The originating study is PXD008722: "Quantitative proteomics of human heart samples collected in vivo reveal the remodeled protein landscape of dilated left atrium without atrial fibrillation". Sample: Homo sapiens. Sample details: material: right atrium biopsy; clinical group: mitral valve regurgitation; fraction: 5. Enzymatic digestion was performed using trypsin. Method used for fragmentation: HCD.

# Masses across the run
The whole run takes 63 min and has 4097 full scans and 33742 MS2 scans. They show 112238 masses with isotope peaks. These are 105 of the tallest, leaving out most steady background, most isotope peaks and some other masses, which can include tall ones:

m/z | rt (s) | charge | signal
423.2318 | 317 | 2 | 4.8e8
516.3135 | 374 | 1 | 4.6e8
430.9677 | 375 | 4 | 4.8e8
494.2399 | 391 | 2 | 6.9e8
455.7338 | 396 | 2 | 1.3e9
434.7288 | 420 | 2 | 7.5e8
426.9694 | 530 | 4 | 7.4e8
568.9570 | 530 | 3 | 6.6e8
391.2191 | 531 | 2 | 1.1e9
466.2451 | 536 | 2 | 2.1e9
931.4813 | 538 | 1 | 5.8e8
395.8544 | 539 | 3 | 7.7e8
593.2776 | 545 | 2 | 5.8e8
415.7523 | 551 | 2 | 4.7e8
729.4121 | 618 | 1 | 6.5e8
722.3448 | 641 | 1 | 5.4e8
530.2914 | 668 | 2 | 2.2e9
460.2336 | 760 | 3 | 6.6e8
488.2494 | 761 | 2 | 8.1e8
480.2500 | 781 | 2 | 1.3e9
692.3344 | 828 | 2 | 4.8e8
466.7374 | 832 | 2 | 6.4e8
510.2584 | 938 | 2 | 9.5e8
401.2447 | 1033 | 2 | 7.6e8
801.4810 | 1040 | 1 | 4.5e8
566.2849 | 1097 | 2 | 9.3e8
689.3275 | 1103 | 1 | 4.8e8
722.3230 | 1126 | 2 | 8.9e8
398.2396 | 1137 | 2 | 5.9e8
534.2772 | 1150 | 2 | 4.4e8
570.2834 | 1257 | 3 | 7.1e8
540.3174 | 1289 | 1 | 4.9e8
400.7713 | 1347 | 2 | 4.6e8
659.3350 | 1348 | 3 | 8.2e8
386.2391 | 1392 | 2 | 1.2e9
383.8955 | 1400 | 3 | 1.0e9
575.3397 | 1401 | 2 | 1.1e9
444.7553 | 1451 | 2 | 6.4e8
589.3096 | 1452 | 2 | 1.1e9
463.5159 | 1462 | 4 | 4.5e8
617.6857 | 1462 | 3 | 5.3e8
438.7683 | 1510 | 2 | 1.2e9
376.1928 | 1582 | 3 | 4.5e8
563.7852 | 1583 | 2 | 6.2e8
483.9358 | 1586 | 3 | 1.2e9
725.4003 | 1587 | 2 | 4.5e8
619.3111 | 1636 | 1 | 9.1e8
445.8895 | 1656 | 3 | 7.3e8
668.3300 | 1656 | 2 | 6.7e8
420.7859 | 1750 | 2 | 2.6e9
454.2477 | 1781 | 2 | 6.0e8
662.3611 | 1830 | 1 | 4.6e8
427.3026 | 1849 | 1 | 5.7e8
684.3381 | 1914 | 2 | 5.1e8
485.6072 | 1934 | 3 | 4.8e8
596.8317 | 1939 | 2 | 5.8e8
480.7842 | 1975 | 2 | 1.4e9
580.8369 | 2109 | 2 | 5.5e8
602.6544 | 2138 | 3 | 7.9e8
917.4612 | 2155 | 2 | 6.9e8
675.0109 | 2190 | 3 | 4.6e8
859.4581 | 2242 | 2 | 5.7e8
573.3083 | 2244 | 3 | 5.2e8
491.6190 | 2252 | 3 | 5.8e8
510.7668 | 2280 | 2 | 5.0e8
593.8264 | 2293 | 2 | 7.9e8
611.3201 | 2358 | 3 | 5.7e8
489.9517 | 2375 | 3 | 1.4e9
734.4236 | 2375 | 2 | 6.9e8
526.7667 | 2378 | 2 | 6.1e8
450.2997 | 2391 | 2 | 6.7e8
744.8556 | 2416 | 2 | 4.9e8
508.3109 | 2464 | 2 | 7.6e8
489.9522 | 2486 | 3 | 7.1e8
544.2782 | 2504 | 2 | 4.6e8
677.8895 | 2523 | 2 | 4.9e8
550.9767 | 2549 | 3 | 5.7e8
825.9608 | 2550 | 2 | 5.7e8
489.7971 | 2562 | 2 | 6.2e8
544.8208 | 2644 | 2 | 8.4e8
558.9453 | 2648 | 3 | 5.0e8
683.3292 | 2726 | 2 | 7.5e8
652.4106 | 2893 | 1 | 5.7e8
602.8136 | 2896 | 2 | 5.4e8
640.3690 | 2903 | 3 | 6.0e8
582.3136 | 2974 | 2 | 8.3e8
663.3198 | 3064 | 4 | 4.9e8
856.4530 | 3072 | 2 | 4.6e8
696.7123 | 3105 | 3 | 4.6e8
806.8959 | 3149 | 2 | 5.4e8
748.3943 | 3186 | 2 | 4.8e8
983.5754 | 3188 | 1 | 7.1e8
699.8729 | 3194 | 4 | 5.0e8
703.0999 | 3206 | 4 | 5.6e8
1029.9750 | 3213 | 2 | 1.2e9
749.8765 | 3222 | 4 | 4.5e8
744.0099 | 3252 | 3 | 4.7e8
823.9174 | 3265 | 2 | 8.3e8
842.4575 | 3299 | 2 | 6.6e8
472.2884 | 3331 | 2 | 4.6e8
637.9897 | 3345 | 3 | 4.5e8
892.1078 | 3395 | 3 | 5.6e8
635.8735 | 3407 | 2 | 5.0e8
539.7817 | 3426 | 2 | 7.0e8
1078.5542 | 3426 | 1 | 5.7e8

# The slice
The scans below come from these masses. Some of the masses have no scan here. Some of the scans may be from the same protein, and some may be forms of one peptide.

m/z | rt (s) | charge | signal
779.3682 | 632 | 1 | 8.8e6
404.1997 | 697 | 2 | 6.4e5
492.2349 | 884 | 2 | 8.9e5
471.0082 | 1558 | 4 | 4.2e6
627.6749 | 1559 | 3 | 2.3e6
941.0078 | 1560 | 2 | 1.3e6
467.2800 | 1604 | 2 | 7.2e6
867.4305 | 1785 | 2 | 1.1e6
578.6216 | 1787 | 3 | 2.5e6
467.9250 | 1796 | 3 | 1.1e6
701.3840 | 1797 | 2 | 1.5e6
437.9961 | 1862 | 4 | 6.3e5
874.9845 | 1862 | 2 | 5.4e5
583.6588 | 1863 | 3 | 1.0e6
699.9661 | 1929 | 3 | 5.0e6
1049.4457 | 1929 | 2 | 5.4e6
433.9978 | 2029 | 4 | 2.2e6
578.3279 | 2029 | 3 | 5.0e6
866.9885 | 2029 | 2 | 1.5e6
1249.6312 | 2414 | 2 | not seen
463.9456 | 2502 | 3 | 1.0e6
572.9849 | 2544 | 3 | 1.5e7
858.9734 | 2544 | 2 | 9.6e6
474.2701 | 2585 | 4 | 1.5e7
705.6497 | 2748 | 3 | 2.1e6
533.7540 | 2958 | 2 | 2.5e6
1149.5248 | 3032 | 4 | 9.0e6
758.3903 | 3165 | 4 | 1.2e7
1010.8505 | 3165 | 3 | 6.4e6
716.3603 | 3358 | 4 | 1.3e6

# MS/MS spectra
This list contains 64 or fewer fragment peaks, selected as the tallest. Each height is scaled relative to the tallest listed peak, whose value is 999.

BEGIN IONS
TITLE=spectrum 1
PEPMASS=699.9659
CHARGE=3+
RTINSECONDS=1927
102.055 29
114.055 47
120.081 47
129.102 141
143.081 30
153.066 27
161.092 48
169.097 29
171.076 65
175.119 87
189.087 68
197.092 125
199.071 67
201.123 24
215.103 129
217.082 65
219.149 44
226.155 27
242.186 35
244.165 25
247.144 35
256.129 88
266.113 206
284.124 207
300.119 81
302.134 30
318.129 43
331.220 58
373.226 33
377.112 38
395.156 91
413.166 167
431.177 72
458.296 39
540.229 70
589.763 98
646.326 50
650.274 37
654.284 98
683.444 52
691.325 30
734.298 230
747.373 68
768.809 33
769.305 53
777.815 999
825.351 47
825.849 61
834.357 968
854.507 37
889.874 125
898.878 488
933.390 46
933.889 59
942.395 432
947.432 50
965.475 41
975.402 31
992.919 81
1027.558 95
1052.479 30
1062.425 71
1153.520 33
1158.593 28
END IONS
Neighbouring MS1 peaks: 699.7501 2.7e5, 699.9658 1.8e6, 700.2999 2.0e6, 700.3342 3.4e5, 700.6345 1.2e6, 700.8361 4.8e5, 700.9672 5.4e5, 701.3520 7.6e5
Proposed sequence: (+42.01)-ATSELSC(+57.02)EVSEENC(+57.02)ERR - 99%
Assignments:
175.119: y(1)
331.220: y(2)
540.229: y(8)++
589.763: y(9)++
654.284: y(10)++
734.298: y(11)++
777.815: y(12)++
834.357: y(13)++
898.878: y(14)++
942.395: y(15)++
992.919: y(16)++
114.055: b(1)
215.103: b(2)
302.134: b(3)
431.177: b(4)
975.402: y(7)-NH3
1062.425: y(8)-NH3
768.809: y(12)-H2O++
769.305: y(12)-NH3++
825.351: y(13)-H2O++
825.849: y(13)-NH3++
889.874: y(14)-H2O++
933.390: y(15)-H2O++
933.889: y(15)-NH3++
197.092: b(2)-H2O
284.124: b(3)-H2O
413.166: b(4)-H2O
161.092: TS-CO internal
171.076: TS-H2O internal
189.087: TS internal
199.071: SE-H2O internal
201.123: LS internal
217.082: SE internal
300.119: TSE-H2O internal
318.129: TSE internal
377.112: SC(+57.02)E internal
102.055: imm(E)

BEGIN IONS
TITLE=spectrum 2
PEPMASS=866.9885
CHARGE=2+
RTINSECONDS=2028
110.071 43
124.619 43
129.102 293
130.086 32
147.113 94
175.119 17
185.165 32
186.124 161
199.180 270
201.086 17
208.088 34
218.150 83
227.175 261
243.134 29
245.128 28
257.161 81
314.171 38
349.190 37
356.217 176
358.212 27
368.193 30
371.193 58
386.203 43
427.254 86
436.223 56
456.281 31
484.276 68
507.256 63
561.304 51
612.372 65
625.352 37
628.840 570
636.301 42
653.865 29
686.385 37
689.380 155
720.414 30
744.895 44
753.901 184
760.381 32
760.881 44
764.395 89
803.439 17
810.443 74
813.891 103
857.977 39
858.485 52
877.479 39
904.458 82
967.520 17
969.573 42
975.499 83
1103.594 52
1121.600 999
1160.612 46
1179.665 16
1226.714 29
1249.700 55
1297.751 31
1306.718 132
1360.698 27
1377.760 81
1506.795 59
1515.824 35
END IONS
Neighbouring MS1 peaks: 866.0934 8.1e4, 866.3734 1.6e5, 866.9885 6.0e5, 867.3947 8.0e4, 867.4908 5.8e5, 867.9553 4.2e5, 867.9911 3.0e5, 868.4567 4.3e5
Proposed sequence: LLEAGKPFIKEASMAK - 99%
Assignments:
147.113: y(1)
218.150: y(2)
349.190: y(3)
436.223: y(4)
507.256: y(5)
636.301: y(6)
764.395: y(7)
877.479: y(8)
1121.600: y(10)
561.304: y(10)++
1249.700: y(11)
625.352: y(11)++
1306.718: y(12)
653.865: y(12)++
1377.760: y(13)
689.380: y(13)++
1506.795: y(14)
753.901: y(14)++
810.443: y(15)++
227.175: b(2)
356.217: b(3)
427.254: b(4)
484.276: b(5)
612.372: b(6)
969.573: b(9)
1226.714: b(11)
1297.751: b(12)
1515.824: b(14)
129.102: y(1)-H2O
130.086: y(1)-NH3
1103.594: y(10)-H2O
744.895: y(14)-H2O++
199.180: a(2)
456.281: a(5)
857.977: prec-H2O++
186.124: GK internal
201.086: EA internal
243.134: LE internal
245.128: PF internal
257.161: AGK internal
314.171: LEA internal
358.212: PFI internal
371.193: LEAG internal
386.203: EAGK internal
686.385: PFIKEA internal
858.485: prec-H2O++ 13C

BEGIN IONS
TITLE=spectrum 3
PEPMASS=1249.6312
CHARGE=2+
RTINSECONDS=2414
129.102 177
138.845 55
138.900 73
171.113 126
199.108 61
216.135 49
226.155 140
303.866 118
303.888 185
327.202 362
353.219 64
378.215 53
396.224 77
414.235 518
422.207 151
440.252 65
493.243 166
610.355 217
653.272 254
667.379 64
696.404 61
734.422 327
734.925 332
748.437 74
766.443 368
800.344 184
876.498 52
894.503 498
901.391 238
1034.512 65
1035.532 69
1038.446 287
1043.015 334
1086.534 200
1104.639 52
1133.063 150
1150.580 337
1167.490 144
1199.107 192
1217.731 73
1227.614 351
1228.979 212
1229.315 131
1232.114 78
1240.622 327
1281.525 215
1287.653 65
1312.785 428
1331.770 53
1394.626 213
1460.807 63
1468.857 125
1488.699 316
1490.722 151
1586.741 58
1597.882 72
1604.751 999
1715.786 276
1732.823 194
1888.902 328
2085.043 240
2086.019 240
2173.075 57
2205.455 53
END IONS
Proposed sequence: TPKSPVGVQPILNEHTFC(+57.02)AGMSK - 99%
Assignments:
422.207: y(4)
493.243: y(5)
653.272: y(6)
800.344: y(7)
901.391: y(8)
1038.446: y(9)
1167.490: y(10)
1281.525: y(11)
1394.626: y(12)
1604.751: y(14)
1732.823: y(15)
1888.902: y(17)
2085.043: y(19)
1043.015: y(19)++
1086.534: y(20)++
1150.580: y(21)++
1199.107: y(22)++
199.108: b(2)
327.202: b(3)
414.235: b(4)
610.355: b(6)
667.379: b(7)
766.443: b(8)
894.503: b(9)
1104.639: b(11)
1217.731: b(12)
1331.770: b(13)
1460.807: b(14)
1597.882: b(15)
1133.063: b(21)++
129.102: y(1)-H2O
216.135: y(2)-H2O
1586.741: y(14)-H2O
1715.786: y(15)-NH3
1034.512: y(19)-NH3++
396.224: b(4)-H2O
748.437: b(8)-H2O
876.498: b(9)-H2O
171.113: a(2)
1240.622: prec-H2O++
226.155: PK internal
353.219: PVGV internal

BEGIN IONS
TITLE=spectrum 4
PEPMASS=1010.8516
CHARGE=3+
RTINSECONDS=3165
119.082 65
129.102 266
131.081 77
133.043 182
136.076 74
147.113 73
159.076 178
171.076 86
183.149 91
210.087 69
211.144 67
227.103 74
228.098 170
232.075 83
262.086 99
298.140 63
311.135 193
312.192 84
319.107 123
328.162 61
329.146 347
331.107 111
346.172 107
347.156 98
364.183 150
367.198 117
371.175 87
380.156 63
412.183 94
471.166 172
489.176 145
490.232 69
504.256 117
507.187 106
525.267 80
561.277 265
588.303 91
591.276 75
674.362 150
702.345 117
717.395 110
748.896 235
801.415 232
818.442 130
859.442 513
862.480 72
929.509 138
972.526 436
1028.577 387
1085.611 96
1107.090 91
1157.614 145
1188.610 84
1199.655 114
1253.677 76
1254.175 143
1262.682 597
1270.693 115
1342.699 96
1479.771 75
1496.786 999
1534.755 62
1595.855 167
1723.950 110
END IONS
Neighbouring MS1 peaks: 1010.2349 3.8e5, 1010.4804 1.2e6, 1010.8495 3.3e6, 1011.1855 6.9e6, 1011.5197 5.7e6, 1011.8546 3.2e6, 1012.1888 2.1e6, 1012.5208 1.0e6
Proposed sequence: ASSTC(+57.02)PLTFENVKVPEANILGQIGHGYK - 99%
Assignments:
147.113: y(1)
367.198: y(3)
504.256: y(4)
561.277: y(5)
674.362: y(6)
859.442: y(8)
972.526: y(9)
1085.611: y(10)
1199.655: y(11)
1270.693: y(12)
1496.786: y(14)
748.896: y(14)++
1595.855: y(15)
1723.950: y(16)
862.480: y(16)++
1107.090: y(20)++
1157.614: y(21)++
1262.682: y(23)++
1342.699: y(24)++
159.076: b(2)
347.156: b(4)
507.187: b(5)
1534.755: b(14)
129.102: y(1)-H2O
1479.771: y(14)-NH3
1254.175: y(23)-NH3++
228.098: b(3)-H2O
329.146: b(4)-H2O
489.176: b(5)-H2O
131.081: a(2)
183.149: PL-CO internal
211.144: PL internal
227.103: PE internal
262.086: TC(+57.02) internal
298.140: PEA internal
312.192: PLT internal
371.175: C(+57.02)PL internal
412.183: PEAN internal
490.232: FENV internal
525.267: PEANI internal
588.303: PLTFE internal
702.345: PLTFEN internal
133.043: imm(C(cam))
136.076: imm(Y)

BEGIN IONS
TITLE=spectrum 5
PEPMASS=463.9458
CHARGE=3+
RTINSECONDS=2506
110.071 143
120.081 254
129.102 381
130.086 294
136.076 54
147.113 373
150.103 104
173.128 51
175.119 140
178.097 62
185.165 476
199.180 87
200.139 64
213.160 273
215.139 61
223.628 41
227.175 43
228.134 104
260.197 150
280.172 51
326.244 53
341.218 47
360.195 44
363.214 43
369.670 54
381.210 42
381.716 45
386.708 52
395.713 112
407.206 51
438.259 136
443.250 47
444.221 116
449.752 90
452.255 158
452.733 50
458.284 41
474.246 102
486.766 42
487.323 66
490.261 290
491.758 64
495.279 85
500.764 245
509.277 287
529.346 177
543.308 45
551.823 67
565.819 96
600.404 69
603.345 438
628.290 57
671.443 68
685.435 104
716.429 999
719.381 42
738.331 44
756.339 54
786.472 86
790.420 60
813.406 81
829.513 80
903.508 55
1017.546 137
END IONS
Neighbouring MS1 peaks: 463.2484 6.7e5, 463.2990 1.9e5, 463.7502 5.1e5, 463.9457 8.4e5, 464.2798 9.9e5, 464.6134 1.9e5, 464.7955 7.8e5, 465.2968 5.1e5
Proposed sequence: unidentified
Some peaks fit a peptide that may have been co-isolated: VIILSLDR/2 at m/z 464.80, with y(1) 175.119, b(2) 213.160, b(3) 326.244, y(4) 490.261, y(5) 603.345, y(6) 716.429, y(7) 829.513

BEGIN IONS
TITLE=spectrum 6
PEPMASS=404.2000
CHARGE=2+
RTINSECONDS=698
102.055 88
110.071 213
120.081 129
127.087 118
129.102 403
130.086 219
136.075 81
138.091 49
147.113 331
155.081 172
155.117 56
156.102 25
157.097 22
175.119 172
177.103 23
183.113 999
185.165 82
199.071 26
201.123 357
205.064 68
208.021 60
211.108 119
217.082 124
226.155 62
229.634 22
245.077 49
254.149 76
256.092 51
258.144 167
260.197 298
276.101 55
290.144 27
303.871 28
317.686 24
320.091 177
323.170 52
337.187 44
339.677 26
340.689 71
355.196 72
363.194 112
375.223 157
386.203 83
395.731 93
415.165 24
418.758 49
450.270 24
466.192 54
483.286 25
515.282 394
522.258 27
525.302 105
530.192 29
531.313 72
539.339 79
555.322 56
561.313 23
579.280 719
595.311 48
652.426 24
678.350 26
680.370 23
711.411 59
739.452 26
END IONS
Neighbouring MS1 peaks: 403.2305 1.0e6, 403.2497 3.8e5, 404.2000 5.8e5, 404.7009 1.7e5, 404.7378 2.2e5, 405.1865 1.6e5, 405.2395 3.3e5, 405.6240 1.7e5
Proposed sequence: EVGM(+15.99)DLK - 99%
Assignments:
147.113: y(1)
260.197: y(2)
375.223: y(3)
522.258: y(4)
579.280: y(5)
290.144: y(5)++
678.350: y(6)
339.677: y(6)++
129.102: y(1)-H2O
130.086: y(1)-NH3
515.282: y(5)-CH4SO
211.108: b(2)-H2O
415.165: b(4)-H2O
530.192: b(5)-H2O
102.055: a(1)
201.123: a(2)
258.144: a(3)
320.091: GM(+15.99)D internal

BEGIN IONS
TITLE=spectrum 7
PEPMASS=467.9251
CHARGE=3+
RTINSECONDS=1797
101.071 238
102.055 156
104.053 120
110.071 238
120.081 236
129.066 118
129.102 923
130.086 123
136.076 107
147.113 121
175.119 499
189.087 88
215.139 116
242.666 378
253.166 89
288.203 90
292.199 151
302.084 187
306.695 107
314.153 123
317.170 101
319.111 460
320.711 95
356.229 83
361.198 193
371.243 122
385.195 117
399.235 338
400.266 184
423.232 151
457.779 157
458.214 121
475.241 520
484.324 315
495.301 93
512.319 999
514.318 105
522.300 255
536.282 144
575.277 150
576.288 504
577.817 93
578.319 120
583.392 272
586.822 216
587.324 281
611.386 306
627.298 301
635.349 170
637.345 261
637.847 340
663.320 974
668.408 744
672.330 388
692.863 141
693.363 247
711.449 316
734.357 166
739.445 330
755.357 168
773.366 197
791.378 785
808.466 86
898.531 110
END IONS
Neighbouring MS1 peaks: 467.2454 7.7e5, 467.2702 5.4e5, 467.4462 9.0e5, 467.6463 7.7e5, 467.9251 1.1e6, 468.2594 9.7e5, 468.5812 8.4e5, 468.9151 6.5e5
Proposed sequence: LREIVGASTNWR - 99%
Assignments:
175.119: y(1)
361.198: y(2)
475.241: y(3)
576.288: y(4)
663.320: y(5)
734.357: y(6)
791.378: y(7)
399.235: b(3)
512.319: b(4)
611.386: b(5)
668.408: b(6)
739.445: b(7)
458.214: y(3)-NH3
773.366: y(7)-H2O
253.166: b(2)-NH3
808.466: b(8)-H2O
371.243: a(3)
484.324: a(4)
583.392: a(5)
711.449: a(7)
101.071: GA-CO internal
129.066: GA internal
189.087: ST internal
102.055: imm(E)
Probably mixed in: GIHVEVPPAEAER/3 at m/z 468.58, with b(5) 536.282, y(5) 575.277, b(6) 635.349, y(6) 672.330

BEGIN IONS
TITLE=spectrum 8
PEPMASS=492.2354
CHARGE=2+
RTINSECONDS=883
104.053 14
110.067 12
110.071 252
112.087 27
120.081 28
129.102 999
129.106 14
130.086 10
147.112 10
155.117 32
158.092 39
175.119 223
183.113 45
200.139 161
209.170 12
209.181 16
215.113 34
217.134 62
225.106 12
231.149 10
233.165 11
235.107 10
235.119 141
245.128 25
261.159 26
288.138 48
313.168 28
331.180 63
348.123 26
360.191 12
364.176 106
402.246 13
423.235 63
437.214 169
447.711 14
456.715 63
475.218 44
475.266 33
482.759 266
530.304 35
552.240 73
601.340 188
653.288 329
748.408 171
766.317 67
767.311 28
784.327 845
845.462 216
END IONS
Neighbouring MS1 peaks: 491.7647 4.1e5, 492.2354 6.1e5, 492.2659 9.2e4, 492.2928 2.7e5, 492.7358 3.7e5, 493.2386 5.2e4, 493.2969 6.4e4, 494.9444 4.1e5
Proposed sequence: AKMTDFDR - 99%
Assignments:
175.119: y(1)
437.214: y(3)
552.240: y(4)
653.288: y(5)
784.327: y(6)
456.715: y(7)++
200.139: b(2)
331.180: b(3)
158.092: y(1)-NH3
766.317: y(6)-H2O
447.711: y(7)-H2O++
183.113: b(2)-NH3
313.168: b(3)-H2O
348.123: MTD internal
104.053: imm(M)
112.087: imm(R-NH3)
120.081: imm(F)

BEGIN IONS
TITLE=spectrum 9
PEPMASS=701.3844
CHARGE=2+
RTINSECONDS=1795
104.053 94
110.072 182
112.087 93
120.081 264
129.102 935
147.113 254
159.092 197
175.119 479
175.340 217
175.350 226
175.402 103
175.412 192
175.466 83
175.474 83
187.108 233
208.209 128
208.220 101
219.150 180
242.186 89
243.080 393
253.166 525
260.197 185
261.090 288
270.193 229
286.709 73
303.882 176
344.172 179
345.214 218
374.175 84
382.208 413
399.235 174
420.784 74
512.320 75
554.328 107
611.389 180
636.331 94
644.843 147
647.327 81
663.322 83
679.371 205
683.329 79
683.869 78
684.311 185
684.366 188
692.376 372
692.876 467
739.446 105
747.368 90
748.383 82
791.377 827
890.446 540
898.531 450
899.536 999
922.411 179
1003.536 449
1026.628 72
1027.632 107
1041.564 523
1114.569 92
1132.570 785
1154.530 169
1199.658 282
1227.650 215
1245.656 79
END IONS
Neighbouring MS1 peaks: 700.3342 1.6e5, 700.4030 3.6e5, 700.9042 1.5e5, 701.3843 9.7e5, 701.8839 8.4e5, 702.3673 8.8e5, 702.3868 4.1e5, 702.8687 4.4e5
Same neutral mass as scan 7, at another charge and at about the same time. The peaks in common include scan 7's b(3), b(4), b(5), b(7), y(1), y(5) and y(7).
Proposed sequence: LREIVGASTNWR - 99%
Assignments:
175.119: y(1)
663.322: y(5)
791.377: y(7)
890.446: y(8)
1003.536: y(9)
1132.570: y(10)
644.843: y(11)++
270.193: b(2)
399.235: b(3)
512.320: b(4)
611.389: b(5)
739.446: b(7)
1041.564: b(10)
1227.650: b(11)
344.172: y(2)-NH3
1114.569: y(10)-H2O
636.331: y(11)-NH3++
253.166: b(2)-NH3
382.208: b(3)-NH3
1199.658: a(11)
692.376: prec-H2O++
692.876: prec-NH3++
112.087: imm(R-NH3)
159.092: imm(W)

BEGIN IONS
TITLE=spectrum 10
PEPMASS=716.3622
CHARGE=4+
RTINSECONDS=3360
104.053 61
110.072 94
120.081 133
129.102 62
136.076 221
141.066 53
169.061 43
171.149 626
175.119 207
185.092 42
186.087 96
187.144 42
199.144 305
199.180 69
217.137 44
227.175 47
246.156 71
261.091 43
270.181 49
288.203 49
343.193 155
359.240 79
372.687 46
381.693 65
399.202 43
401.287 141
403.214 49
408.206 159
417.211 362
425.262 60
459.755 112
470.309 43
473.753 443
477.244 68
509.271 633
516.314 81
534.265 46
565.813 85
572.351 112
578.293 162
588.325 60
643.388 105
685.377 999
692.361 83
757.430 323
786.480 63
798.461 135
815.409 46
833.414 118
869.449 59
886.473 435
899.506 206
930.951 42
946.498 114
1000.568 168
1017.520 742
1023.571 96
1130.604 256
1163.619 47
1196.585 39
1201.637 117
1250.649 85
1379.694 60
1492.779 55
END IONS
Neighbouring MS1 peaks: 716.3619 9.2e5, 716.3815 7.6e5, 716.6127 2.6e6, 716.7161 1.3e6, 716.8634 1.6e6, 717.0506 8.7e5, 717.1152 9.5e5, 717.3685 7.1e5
Proposed sequence: VVANSGFDVLC(+57.02)HALESYTTLPYHLR - 99%
Assignments:
175.119: y(1)
288.203: y(2)
425.262: y(3)
588.325: y(4)
685.377: y(5)
343.193: y(5)++
798.461: y(6)
899.506: y(7)
1163.619: y(9)
1250.649: y(10)
1379.694: y(11)
1492.779: y(12)
930.951: y(15)++
1196.585: y(20)++
199.144: b(2)
270.181: b(3)
171.149: a(2)
110.072: imm(H)
120.081: imm(F)
136.076: imm(Y)

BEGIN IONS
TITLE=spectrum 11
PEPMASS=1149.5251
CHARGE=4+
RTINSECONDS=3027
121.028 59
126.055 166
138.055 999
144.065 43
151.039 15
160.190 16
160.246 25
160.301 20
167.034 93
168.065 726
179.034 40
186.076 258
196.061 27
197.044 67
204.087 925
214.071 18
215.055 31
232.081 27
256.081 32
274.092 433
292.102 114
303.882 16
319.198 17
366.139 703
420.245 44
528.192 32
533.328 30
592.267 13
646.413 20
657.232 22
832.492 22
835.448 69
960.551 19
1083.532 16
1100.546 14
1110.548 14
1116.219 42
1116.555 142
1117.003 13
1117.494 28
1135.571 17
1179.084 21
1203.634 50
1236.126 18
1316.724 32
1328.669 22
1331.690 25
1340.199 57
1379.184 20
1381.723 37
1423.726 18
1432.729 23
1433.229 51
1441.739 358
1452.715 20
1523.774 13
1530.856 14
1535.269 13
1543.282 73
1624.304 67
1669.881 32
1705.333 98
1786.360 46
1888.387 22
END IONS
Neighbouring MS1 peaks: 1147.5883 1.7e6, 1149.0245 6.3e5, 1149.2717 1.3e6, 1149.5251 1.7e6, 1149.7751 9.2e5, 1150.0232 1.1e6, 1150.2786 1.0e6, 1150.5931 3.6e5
Proposed sequence: not identified

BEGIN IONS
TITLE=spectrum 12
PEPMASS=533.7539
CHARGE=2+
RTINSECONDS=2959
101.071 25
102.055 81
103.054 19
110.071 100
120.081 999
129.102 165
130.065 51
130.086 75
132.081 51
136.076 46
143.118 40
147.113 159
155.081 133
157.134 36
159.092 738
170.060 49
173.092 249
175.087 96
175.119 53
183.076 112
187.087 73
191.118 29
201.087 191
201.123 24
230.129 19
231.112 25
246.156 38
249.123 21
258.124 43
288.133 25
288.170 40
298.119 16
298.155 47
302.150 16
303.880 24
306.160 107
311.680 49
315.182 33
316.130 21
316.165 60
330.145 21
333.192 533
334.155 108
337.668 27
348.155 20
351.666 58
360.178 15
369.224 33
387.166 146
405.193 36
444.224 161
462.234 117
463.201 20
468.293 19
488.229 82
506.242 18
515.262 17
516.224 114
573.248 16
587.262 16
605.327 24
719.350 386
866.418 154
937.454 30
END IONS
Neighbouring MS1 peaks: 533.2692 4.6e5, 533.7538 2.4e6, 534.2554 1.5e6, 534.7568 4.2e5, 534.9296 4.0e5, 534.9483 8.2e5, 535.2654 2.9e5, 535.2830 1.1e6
Proposed sequence: EAFWAEWK - 99%
Assignments:
147.113: y(1)
333.192: y(2)
462.234: y(3)
719.350: y(5)
360.178: y(5)++
866.418: y(6)
937.454: y(7)
201.087: b(2)
348.155: b(3)
129.102: y(1)-H2O
130.086: y(1)-NH3
315.182: y(2)-H2O
316.165: y(2)-NH3
444.224: y(3)-H2O
515.262: y(4)-H2O
351.666: y(5)-NH3++
183.076: b(2)-H2O
330.145: b(3)-H2O
516.224: b(4)-H2O
587.262: b(5)-H2O
102.055: a(1)
173.092: a(2)
230.129: WA-CO internal
258.124: WA internal
288.133: EW-CO internal
298.119: EW-H2O internal
306.160: FW-CO internal
316.130: EW internal
334.155: FW internal
387.166: WAE internal
405.193: AFW internal
573.248: WAEW internal
120.081: imm(F)
159.092: imm(W)

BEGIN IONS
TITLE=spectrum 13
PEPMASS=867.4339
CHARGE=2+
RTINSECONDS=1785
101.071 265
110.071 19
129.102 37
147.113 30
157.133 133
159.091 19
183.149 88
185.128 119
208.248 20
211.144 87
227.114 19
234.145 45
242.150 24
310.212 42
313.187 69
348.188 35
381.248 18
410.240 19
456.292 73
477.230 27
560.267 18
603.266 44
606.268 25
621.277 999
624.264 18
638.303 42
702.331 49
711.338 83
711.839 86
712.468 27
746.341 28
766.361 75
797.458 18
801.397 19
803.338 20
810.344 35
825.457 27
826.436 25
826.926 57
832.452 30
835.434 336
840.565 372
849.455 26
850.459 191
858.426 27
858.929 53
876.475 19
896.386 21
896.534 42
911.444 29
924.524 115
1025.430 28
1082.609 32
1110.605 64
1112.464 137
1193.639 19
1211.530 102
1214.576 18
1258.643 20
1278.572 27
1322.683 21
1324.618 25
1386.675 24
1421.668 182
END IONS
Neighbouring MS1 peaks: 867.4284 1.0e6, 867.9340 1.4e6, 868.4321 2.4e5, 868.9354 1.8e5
Proposed sequence: SRVLPSNAVWM(+15.99)ENSK - 90%
Assignments:
147.113: y(1)
234.145: y(2)
348.188: y(3)
477.230: y(4)
624.264: y(5)
810.344: y(6)
1278.572: y(11)
456.292: b(4)
825.457: b(8)
924.524: b(9)
1110.605: b(10)
1386.675: b(12)
129.102: y(1)-H2O
560.267: y(5)-CH4SO
746.341: y(6)-CH4SO
1214.576: y(11)-CH4SO
227.114: b(2)-NH3
1193.639: b(11)-CH4SO
1322.683: b(12)-CH4SO
797.458: a(8)
896.534: a(9)
1082.609: a(10)
835.434: prec-CH4SO++
858.426: prec-H2O++
858.929: prec-NH3++
159.091: imm(W)

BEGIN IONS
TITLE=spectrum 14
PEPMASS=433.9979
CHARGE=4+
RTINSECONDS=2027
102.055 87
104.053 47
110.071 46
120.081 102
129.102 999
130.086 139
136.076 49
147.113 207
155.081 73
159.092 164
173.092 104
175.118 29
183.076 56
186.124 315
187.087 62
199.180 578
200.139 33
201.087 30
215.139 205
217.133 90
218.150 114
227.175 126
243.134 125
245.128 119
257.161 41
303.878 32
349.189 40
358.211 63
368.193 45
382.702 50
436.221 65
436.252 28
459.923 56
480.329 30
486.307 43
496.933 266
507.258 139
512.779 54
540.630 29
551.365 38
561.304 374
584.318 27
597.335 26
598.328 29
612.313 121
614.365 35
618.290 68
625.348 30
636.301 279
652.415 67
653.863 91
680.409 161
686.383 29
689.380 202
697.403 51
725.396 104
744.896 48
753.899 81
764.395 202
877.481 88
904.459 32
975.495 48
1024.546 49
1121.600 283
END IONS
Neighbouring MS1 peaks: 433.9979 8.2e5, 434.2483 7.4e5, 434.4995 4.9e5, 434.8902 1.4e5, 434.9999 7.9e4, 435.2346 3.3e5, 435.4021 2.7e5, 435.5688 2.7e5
Same neutral mass as scan 2, at another charge and at about the same time. Recurring here: scan 2's y(7), y(8), y(10), y(10)++, y(11)++, y(12)++, y(13)++ and y(14)++.
Proposed sequence: LLEAGKPFIKEASMAK - 99%
Assignments:
147.113: y(1)
218.150: y(2)
349.189: y(3)
436.221: y(4)
507.258: y(5)
636.301: y(6)
764.395: y(7)
382.702: y(7)++
877.481: y(8)
1024.546: y(9)
512.779: y(9)++
1121.600: y(10)
561.304: y(10)++
625.348: y(11)++
653.863: y(12)++
689.380: y(13)++
459.923: y(13)+++
753.899: y(14)++
540.630: y(15)+++
227.175: b(2)
129.102: y(1)-H2O
130.086: y(1)-NH3
200.139: y(2)-H2O
245.128: y(5)-H2O++
618.290: y(6)-H2O
744.896: y(14)-H2O++
199.180: a(2)
173.092: EA-CO internal
183.076: EA-H2O internal
186.124: GK internal
201.087: EA internal
215.139: LE-CO internal
243.134: LE internal
257.161: AGK internal
358.211: PFI internal
486.307: KPFI internal
686.383: PFIKEA internal
102.055: imm(E)
104.053: imm(M)
120.081: imm(F)

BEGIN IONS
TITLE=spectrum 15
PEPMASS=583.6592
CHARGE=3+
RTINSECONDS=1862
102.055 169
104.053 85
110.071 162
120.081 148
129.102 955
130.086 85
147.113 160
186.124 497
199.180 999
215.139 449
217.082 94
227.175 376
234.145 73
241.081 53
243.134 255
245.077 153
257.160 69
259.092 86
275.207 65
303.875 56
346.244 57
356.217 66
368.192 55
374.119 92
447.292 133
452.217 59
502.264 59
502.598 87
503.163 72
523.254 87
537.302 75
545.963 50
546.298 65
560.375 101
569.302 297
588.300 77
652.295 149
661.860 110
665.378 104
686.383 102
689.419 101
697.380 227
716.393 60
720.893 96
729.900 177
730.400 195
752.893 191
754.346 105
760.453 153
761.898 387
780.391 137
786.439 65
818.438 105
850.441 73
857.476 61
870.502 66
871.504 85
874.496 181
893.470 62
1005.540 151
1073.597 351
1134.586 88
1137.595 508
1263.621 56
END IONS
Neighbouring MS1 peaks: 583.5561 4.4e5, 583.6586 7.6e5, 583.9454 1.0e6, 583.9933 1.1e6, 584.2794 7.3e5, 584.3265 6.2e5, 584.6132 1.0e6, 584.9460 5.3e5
Compared with scan 14, this peptide measures about 15.99 Da heavier. The peaks in common include scan 14's b(2) and y(1). Shifted by that mass: that scan's y(4) to 452.217, y(5) to 523.254, y(6) to 652.295, y(7) to 780.391, y(8) to 893.470.
Proposed sequence: LLEAGKPFIKEASM(+15.99)AK - 99%
Assignments:
147.113: y(1)
452.217: y(4)
523.254: y(5)
652.295: y(6)
780.391: y(7)
893.470: y(8)
1137.595: y(10)
569.302: y(10)++
661.860: y(12)++
697.380: y(13)++
761.898: y(14)++
818.438: y(15)++
545.963: y(15)+++
227.175: b(2)
356.217: b(3)
129.102: y(1)-H2O
130.086: y(1)-NH3
588.300: y(6)-CH4SO
716.393: y(7)-CH4SO
1073.597: y(10)-CH4SO
537.302: y(10)-CH4SO++
665.378: y(13)-CH4SO++
729.900: y(14)-CH4SO++
752.893: y(14)-H2O++
786.439: y(15)-CH4SO++
199.180: a(2)
186.124: GK internal
257.160: AGK internal
686.383: PFIKEA internal
102.055: imm(E)
104.053: imm(M)
120.081: imm(F)
546.298: y(15)+++ 13C
730.400: y(14)-CH4SO++ 13C
Probably mixed in: LEDEEEMNAELTAKK/3 at m/z 583.95, with b(2) 243.134, y(2) 275.207, y(3) 346.244, y(4) 447.292, y(5) 560.375, y(6) 689.419, y(7) 760.453, y(8) 874.496, y(9) 1005.540, y(10) 1134.586, y(11) 1263.621

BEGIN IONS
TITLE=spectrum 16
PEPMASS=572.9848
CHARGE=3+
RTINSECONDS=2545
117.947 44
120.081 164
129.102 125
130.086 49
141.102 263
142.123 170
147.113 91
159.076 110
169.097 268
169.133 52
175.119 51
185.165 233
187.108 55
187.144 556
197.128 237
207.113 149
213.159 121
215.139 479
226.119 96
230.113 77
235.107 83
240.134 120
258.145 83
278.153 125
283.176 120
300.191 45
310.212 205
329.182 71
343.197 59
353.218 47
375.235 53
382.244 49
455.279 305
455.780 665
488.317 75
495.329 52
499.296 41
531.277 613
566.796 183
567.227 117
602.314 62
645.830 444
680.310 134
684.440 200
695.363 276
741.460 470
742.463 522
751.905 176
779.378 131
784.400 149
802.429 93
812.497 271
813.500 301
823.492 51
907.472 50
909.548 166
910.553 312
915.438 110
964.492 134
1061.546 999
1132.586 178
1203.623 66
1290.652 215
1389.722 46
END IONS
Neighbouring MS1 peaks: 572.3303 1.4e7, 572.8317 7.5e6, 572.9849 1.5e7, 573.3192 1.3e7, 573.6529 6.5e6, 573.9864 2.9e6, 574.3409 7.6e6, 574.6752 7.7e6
Proposed sequence: ITLVSAAPGKVIC(+57.02)EMK - 99%
Assignments:
147.113: y(1)
278.153: y(2)
567.227: y(4)
680.310: y(5)
779.378: y(6)
907.472: y(7)
964.492: y(8)
1061.546: y(9)
531.277: y(9)++
1132.586: y(10)
566.796: y(10)++
1203.623: y(11)
602.314: y(11)++
1290.652: y(12)
645.830: y(12)++
1389.722: y(13)
695.363: y(13)++
751.905: y(14)++
802.429: y(15)++
215.139: b(2)
129.102: y(1)-H2O
130.086: y(1)-NH3
197.128: b(2)-H2O
310.212: b(3)-H2O
187.144: a(2)
141.102: AP-CO internal
159.076: SA internal
169.097: AP internal
185.165: LV-CO internal
187.108: VS internal
213.159: LV internal
226.119: APG internal
230.113: SAA internal
240.134: AAP internal
258.145: VSA internal
283.176: PGK internal
300.191: LVS internal
329.182: VSAA internal
382.244: PGKV internal
495.329: PGKVI internal

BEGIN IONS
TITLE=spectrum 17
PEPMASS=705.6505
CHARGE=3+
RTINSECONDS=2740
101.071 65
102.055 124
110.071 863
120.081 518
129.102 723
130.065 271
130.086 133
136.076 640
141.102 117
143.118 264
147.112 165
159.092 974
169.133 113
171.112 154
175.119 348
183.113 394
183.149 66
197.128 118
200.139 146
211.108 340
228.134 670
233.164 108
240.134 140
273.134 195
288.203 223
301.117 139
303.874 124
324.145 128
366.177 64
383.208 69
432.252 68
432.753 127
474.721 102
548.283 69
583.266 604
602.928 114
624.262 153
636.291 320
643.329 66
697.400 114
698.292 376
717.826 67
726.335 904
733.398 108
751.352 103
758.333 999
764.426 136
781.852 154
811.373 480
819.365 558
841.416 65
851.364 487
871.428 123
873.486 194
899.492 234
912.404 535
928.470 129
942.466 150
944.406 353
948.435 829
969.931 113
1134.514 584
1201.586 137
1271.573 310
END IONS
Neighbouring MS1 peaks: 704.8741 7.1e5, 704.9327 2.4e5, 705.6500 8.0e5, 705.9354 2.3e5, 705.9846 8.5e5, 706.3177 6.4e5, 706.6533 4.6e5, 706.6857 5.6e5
Proposed sequence: LNWGEPM(+15.99)HWHLDMYNR - 99%
Assignments:
175.119: y(1)
583.266: y(4)
698.292: y(5)
811.373: y(6)
948.435: y(7)
474.721: y(7)++
1134.514: y(8)
1271.573: y(9)
636.291: y(9)++
758.333: y(11)++
851.364: y(13)++
944.406: y(14)++
228.134: b(2)
726.335: y(11)-CH4SO++
819.365: y(13)-CH4SO++
912.404: y(14)-CH4SO++
211.108: b(2)-NH3
200.139: a(2)
324.145: HW internal
366.177: HLD internal
102.055: imm(E)
110.071: imm(H)
136.076: imm(Y)
159.092: imm(W)

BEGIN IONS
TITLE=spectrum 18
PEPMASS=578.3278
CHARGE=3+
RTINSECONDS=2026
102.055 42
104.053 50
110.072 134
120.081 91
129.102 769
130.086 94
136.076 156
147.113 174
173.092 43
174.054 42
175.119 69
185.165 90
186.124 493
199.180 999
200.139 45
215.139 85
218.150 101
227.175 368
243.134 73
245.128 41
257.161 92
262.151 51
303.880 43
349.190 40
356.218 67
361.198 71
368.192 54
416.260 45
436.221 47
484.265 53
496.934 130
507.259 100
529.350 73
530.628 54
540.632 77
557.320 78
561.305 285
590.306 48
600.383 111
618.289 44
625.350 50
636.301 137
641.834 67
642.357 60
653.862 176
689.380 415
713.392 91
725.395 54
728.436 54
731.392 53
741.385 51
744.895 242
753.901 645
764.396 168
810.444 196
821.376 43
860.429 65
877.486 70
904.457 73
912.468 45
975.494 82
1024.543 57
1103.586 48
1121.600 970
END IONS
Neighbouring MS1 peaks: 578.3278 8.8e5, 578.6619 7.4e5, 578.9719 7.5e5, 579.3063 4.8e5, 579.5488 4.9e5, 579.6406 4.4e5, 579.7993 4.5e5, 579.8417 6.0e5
The same neutral mass as scan 2, at another charge and at about the same time. The peaks in common include scan 2's y(8), y(10), y(10)++, y(11)++, y(12)++, y(13)++, y(14)++ and y(15)++.
Proposed sequence: LLEAGKPFIKEASMAK - 99%
Assignments:
147.113: y(1)
218.150: y(2)
349.190: y(3)
436.221: y(4)
507.259: y(5)
636.301: y(6)
764.396: y(7)
877.486: y(8)
1024.543: y(9)
1121.600: y(10)
561.305: y(10)++
625.350: y(11)++
653.862: y(12)++
689.380: y(13)++
753.901: y(14)++
810.444: y(15)++
540.632: y(15)+++
227.175: b(2)
356.218: b(3)
129.102: y(1)-H2O
130.086: y(1)-NH3
200.139: y(2)-H2O
245.128: y(5)-H2O++
618.289: y(6)-H2O
1103.586: y(10)-H2O
744.895: y(14)-H2O++
199.180: a(2)
186.124: GK internal
215.139: LE-CO internal
243.134: LE internal
257.161: AGK internal
102.055: imm(E)
104.053: imm(M)
120.081: imm(F)
Probably mixed in: VRISADAM(+15.99)M(+15.99)QALLGAR/3 at m/z 578.97, with y(1) 175.119, y(4) 416.260, y(6) 600.383, b(6) 642.357, b(7) 713.392, y(7) 728.436, b(8) 860.429

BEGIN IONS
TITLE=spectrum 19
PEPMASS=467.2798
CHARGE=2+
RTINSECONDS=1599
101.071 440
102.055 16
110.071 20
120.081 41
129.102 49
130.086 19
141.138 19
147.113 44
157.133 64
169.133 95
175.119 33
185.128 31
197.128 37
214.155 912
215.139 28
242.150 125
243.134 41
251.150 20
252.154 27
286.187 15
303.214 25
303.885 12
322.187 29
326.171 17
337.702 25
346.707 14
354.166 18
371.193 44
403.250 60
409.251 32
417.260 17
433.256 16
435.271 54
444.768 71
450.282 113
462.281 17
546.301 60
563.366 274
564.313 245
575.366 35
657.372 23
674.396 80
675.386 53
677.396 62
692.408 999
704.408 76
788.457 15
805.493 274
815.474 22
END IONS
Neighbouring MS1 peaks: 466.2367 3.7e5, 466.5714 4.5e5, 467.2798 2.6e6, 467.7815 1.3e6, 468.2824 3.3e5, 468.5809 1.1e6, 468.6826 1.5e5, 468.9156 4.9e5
Proposed sequence: QLELKFR - 70%
Assignments:
175.119: y(1)
322.187: y(2)
450.282: y(3)
563.366: y(4)
692.408: y(5)
346.707: y(5)++
805.493: y(6)
403.250: y(6)++
242.150: b(2)
371.193: b(3)
433.256: y(3)-NH3
674.396: y(5)-H2O
675.386: y(5)-NH3
337.702: y(5)-H2O++
354.166: b(3)-NH3
101.071: a(1)
214.155: a(2)
215.139: LE-CO internal
243.134: LE internal
102.055: imm(E)
120.081: imm(F)

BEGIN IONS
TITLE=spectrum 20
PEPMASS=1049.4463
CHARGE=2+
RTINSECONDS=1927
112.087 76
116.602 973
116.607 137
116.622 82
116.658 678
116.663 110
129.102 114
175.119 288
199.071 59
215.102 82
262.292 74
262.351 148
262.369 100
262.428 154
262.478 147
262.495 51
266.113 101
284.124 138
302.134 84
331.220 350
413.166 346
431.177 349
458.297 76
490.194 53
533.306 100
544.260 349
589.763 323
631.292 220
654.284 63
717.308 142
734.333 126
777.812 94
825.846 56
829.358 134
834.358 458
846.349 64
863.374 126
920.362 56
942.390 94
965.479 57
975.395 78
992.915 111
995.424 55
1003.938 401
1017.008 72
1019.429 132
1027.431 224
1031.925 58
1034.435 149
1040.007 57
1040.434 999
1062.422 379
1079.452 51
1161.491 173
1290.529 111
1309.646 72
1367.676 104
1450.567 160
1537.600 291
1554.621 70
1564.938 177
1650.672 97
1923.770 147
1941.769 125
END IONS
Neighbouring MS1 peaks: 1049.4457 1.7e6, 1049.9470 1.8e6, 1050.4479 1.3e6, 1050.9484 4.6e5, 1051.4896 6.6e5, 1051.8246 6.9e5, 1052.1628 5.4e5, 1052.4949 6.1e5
The same neutral mass as scan 1, in a different charge state and at about the same time. Recurring here: that scan's y(1), y(2), y(9)++, y(10)++, y(12)++, y(13)++, y(15)++ and y(16)++.
Proposed sequence: (+42.01)-ATSELSC(+57.02)EVSEENC(+57.02)ERR - 99%
Assignments:
175.119: y(1)
331.220: y(2)
734.333: y(5)
863.374: y(6)
1079.452: y(8)
589.763: y(9)++
654.284: y(10)++
1554.621: y(12)
777.812: y(12)++
834.358: y(13)++
942.390: y(15)++
992.915: y(16)++
215.102: b(2)
302.134: b(3)
431.177: b(4)
544.260: b(5)
631.292: b(6)
920.362: b(8)
1019.429: b(9)
1923.770: b(16)
717.308: y(5)-NH3
846.349: y(6)-NH3
975.395: y(7)-NH3
1062.422: y(8)-NH3
1161.491: y(9)-NH3
1290.529: y(10)-NH3
1450.567: y(11)-NH3
1537.600: y(12)-NH3
1650.672: y(13)-NH3
825.846: y(13)-NH3++
284.124: b(3)-H2O
413.166: b(4)-H2O
1040.434: prec-H2O++
490.194: ELSC(+57.02) internal
112.087: imm(R-NH3)

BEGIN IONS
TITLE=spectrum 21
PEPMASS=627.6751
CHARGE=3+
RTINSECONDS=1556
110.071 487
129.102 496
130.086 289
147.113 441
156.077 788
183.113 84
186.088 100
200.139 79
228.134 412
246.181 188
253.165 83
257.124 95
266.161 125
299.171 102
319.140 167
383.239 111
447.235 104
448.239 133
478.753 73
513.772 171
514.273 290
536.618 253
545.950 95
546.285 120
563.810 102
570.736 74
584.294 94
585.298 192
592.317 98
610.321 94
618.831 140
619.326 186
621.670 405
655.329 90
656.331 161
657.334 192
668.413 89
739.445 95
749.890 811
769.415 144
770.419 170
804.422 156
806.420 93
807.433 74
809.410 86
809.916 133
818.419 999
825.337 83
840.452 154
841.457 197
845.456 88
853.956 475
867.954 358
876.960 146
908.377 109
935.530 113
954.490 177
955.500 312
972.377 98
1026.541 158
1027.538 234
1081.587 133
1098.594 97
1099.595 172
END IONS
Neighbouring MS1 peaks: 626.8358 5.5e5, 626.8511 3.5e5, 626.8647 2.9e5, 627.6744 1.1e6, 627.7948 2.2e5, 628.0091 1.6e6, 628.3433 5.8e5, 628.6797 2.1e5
Against scan 7, this peptide measures about 479.25 Da heavier. The peaks in common include scan 7's b(6) and b(7). Shifted by that mass: that scan's y(2) to 840.452 (y(6) here), y(3) to 954.490 (y(7) here).
Proposed sequence: LREIVGASTNWRDHVK - 99%
Assignments:
147.113: y(1)
246.181: y(2)
383.239: y(3)
840.452: y(6)
954.490: y(7)
806.420: y(14)++
668.413: b(6)
739.445: b(7)
749.890: b(13)++
818.419: b(14)++
867.954: b(15)++
129.102: y(1)-H2O
130.086: y(1)-NH3
253.165: b(2)-NH3
809.410: b(14)-H2O++
621.670: prec-H2O+++
228.134: VGA internal
110.071: imm(H)
809.916: b(14)-H2O++ 13C

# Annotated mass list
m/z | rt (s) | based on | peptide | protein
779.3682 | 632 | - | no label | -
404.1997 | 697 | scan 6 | EVGM(+15.99)DLK | ADHFE1
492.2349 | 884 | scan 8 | AKMTDFDR | RPL14
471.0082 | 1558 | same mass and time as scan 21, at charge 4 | LREIVGASTNWRDHVK | ACOT9
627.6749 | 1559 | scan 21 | LREIVGASTNWRDHVK | ACOT9
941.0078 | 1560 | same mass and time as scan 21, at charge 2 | LREIVGASTNWRDHVK | ACOT9
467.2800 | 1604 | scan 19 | QLELKFR (uncertain) | -
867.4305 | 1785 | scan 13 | SRVLPSNAVWM(+15.99)ENSK | ACOT9
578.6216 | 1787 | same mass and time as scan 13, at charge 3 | SRVLPSNAVWM(+15.99)ENSK | ACOT9
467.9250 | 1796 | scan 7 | LREIVGASTNWR | ACOT9
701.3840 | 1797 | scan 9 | LREIVGASTNWR | ACOT9
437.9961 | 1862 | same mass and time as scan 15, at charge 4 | LLEAGKPFIKEASM(+15.99)AK | ACADSB
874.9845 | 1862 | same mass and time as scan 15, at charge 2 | LLEAGKPFIKEASM(+15.99)AK | ACADSB
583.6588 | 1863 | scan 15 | LLEAGKPFIKEASM(+15.99)AK | ACADSB
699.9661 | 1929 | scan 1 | (+42.01)-ATSELSC(+57.02)EVSEENC(+57.02)ERR | TCAP
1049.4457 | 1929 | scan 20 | (+42.01)-ATSELSC(+57.02)EVSEENC(+57.02)ERR | TCAP
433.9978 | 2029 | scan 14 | LLEAGKPFIKEASMAK | ACADSB
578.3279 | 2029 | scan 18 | LLEAGKPFIKEASMAK | ACADSB
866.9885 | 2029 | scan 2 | LLEAGKPFIKEASMAK | ACADSB
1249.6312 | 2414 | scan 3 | TPKSPVGVQPILNEHTFC(+57.02)AGMSK | HP
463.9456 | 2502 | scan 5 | no label | -
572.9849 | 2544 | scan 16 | ITLVSAAPGKVIC(+57.02)EMK | ACOT13
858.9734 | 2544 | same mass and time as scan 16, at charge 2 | ITLVSAAPGKVIC(+57.02)EMK | ACOT13
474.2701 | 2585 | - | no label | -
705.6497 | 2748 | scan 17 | LNWGEPM(+15.99)HWHLDMYNR | NDUFB8
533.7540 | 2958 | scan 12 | EAFWAEWK | TCAP
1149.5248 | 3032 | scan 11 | no label | -
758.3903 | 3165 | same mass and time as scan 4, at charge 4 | ASSTC(+57.02)PLTFENVKVPEANILGQIGHGYK | ACADSB
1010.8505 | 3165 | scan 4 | ASSTC(+57.02)PLTFENVKVPEANILGQIGHGYK | ACADSB
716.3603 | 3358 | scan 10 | VVANSGFDVLC(+57.02)HALESYTTLPYHLR | ADHFE1

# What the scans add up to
- Scans 1, 12 and 20: 2 peptides of Telethonin (TCAP, O15273). These scans cover residues 2-26 of its 167 residues.
- Scans 2, 4, 14, 15 and 18: 2 peptides of Short/branched chain specific acyl-CoA dehydrogenase, mitochondrial (ACADSB, P45954). These scans cover residues 257-284 and 356-371 of its 432 residues.
- Scans 6 and 10: 2 peptides of Hydroxyacid-oxoacid transhydrogenase, mitochondrial (ADHFE1, Q8IWW8). These scans cover residues 63-69 and 235-259 of its 467 residues.
- Scans 7, 9, 13 and 21: 3 peptides of Acyl-coenzyme A thioesterase 9, mitochondrial (ACOT9, Q9Y305). These scans cover residues 44-59 and 278-292 of its 439 residues.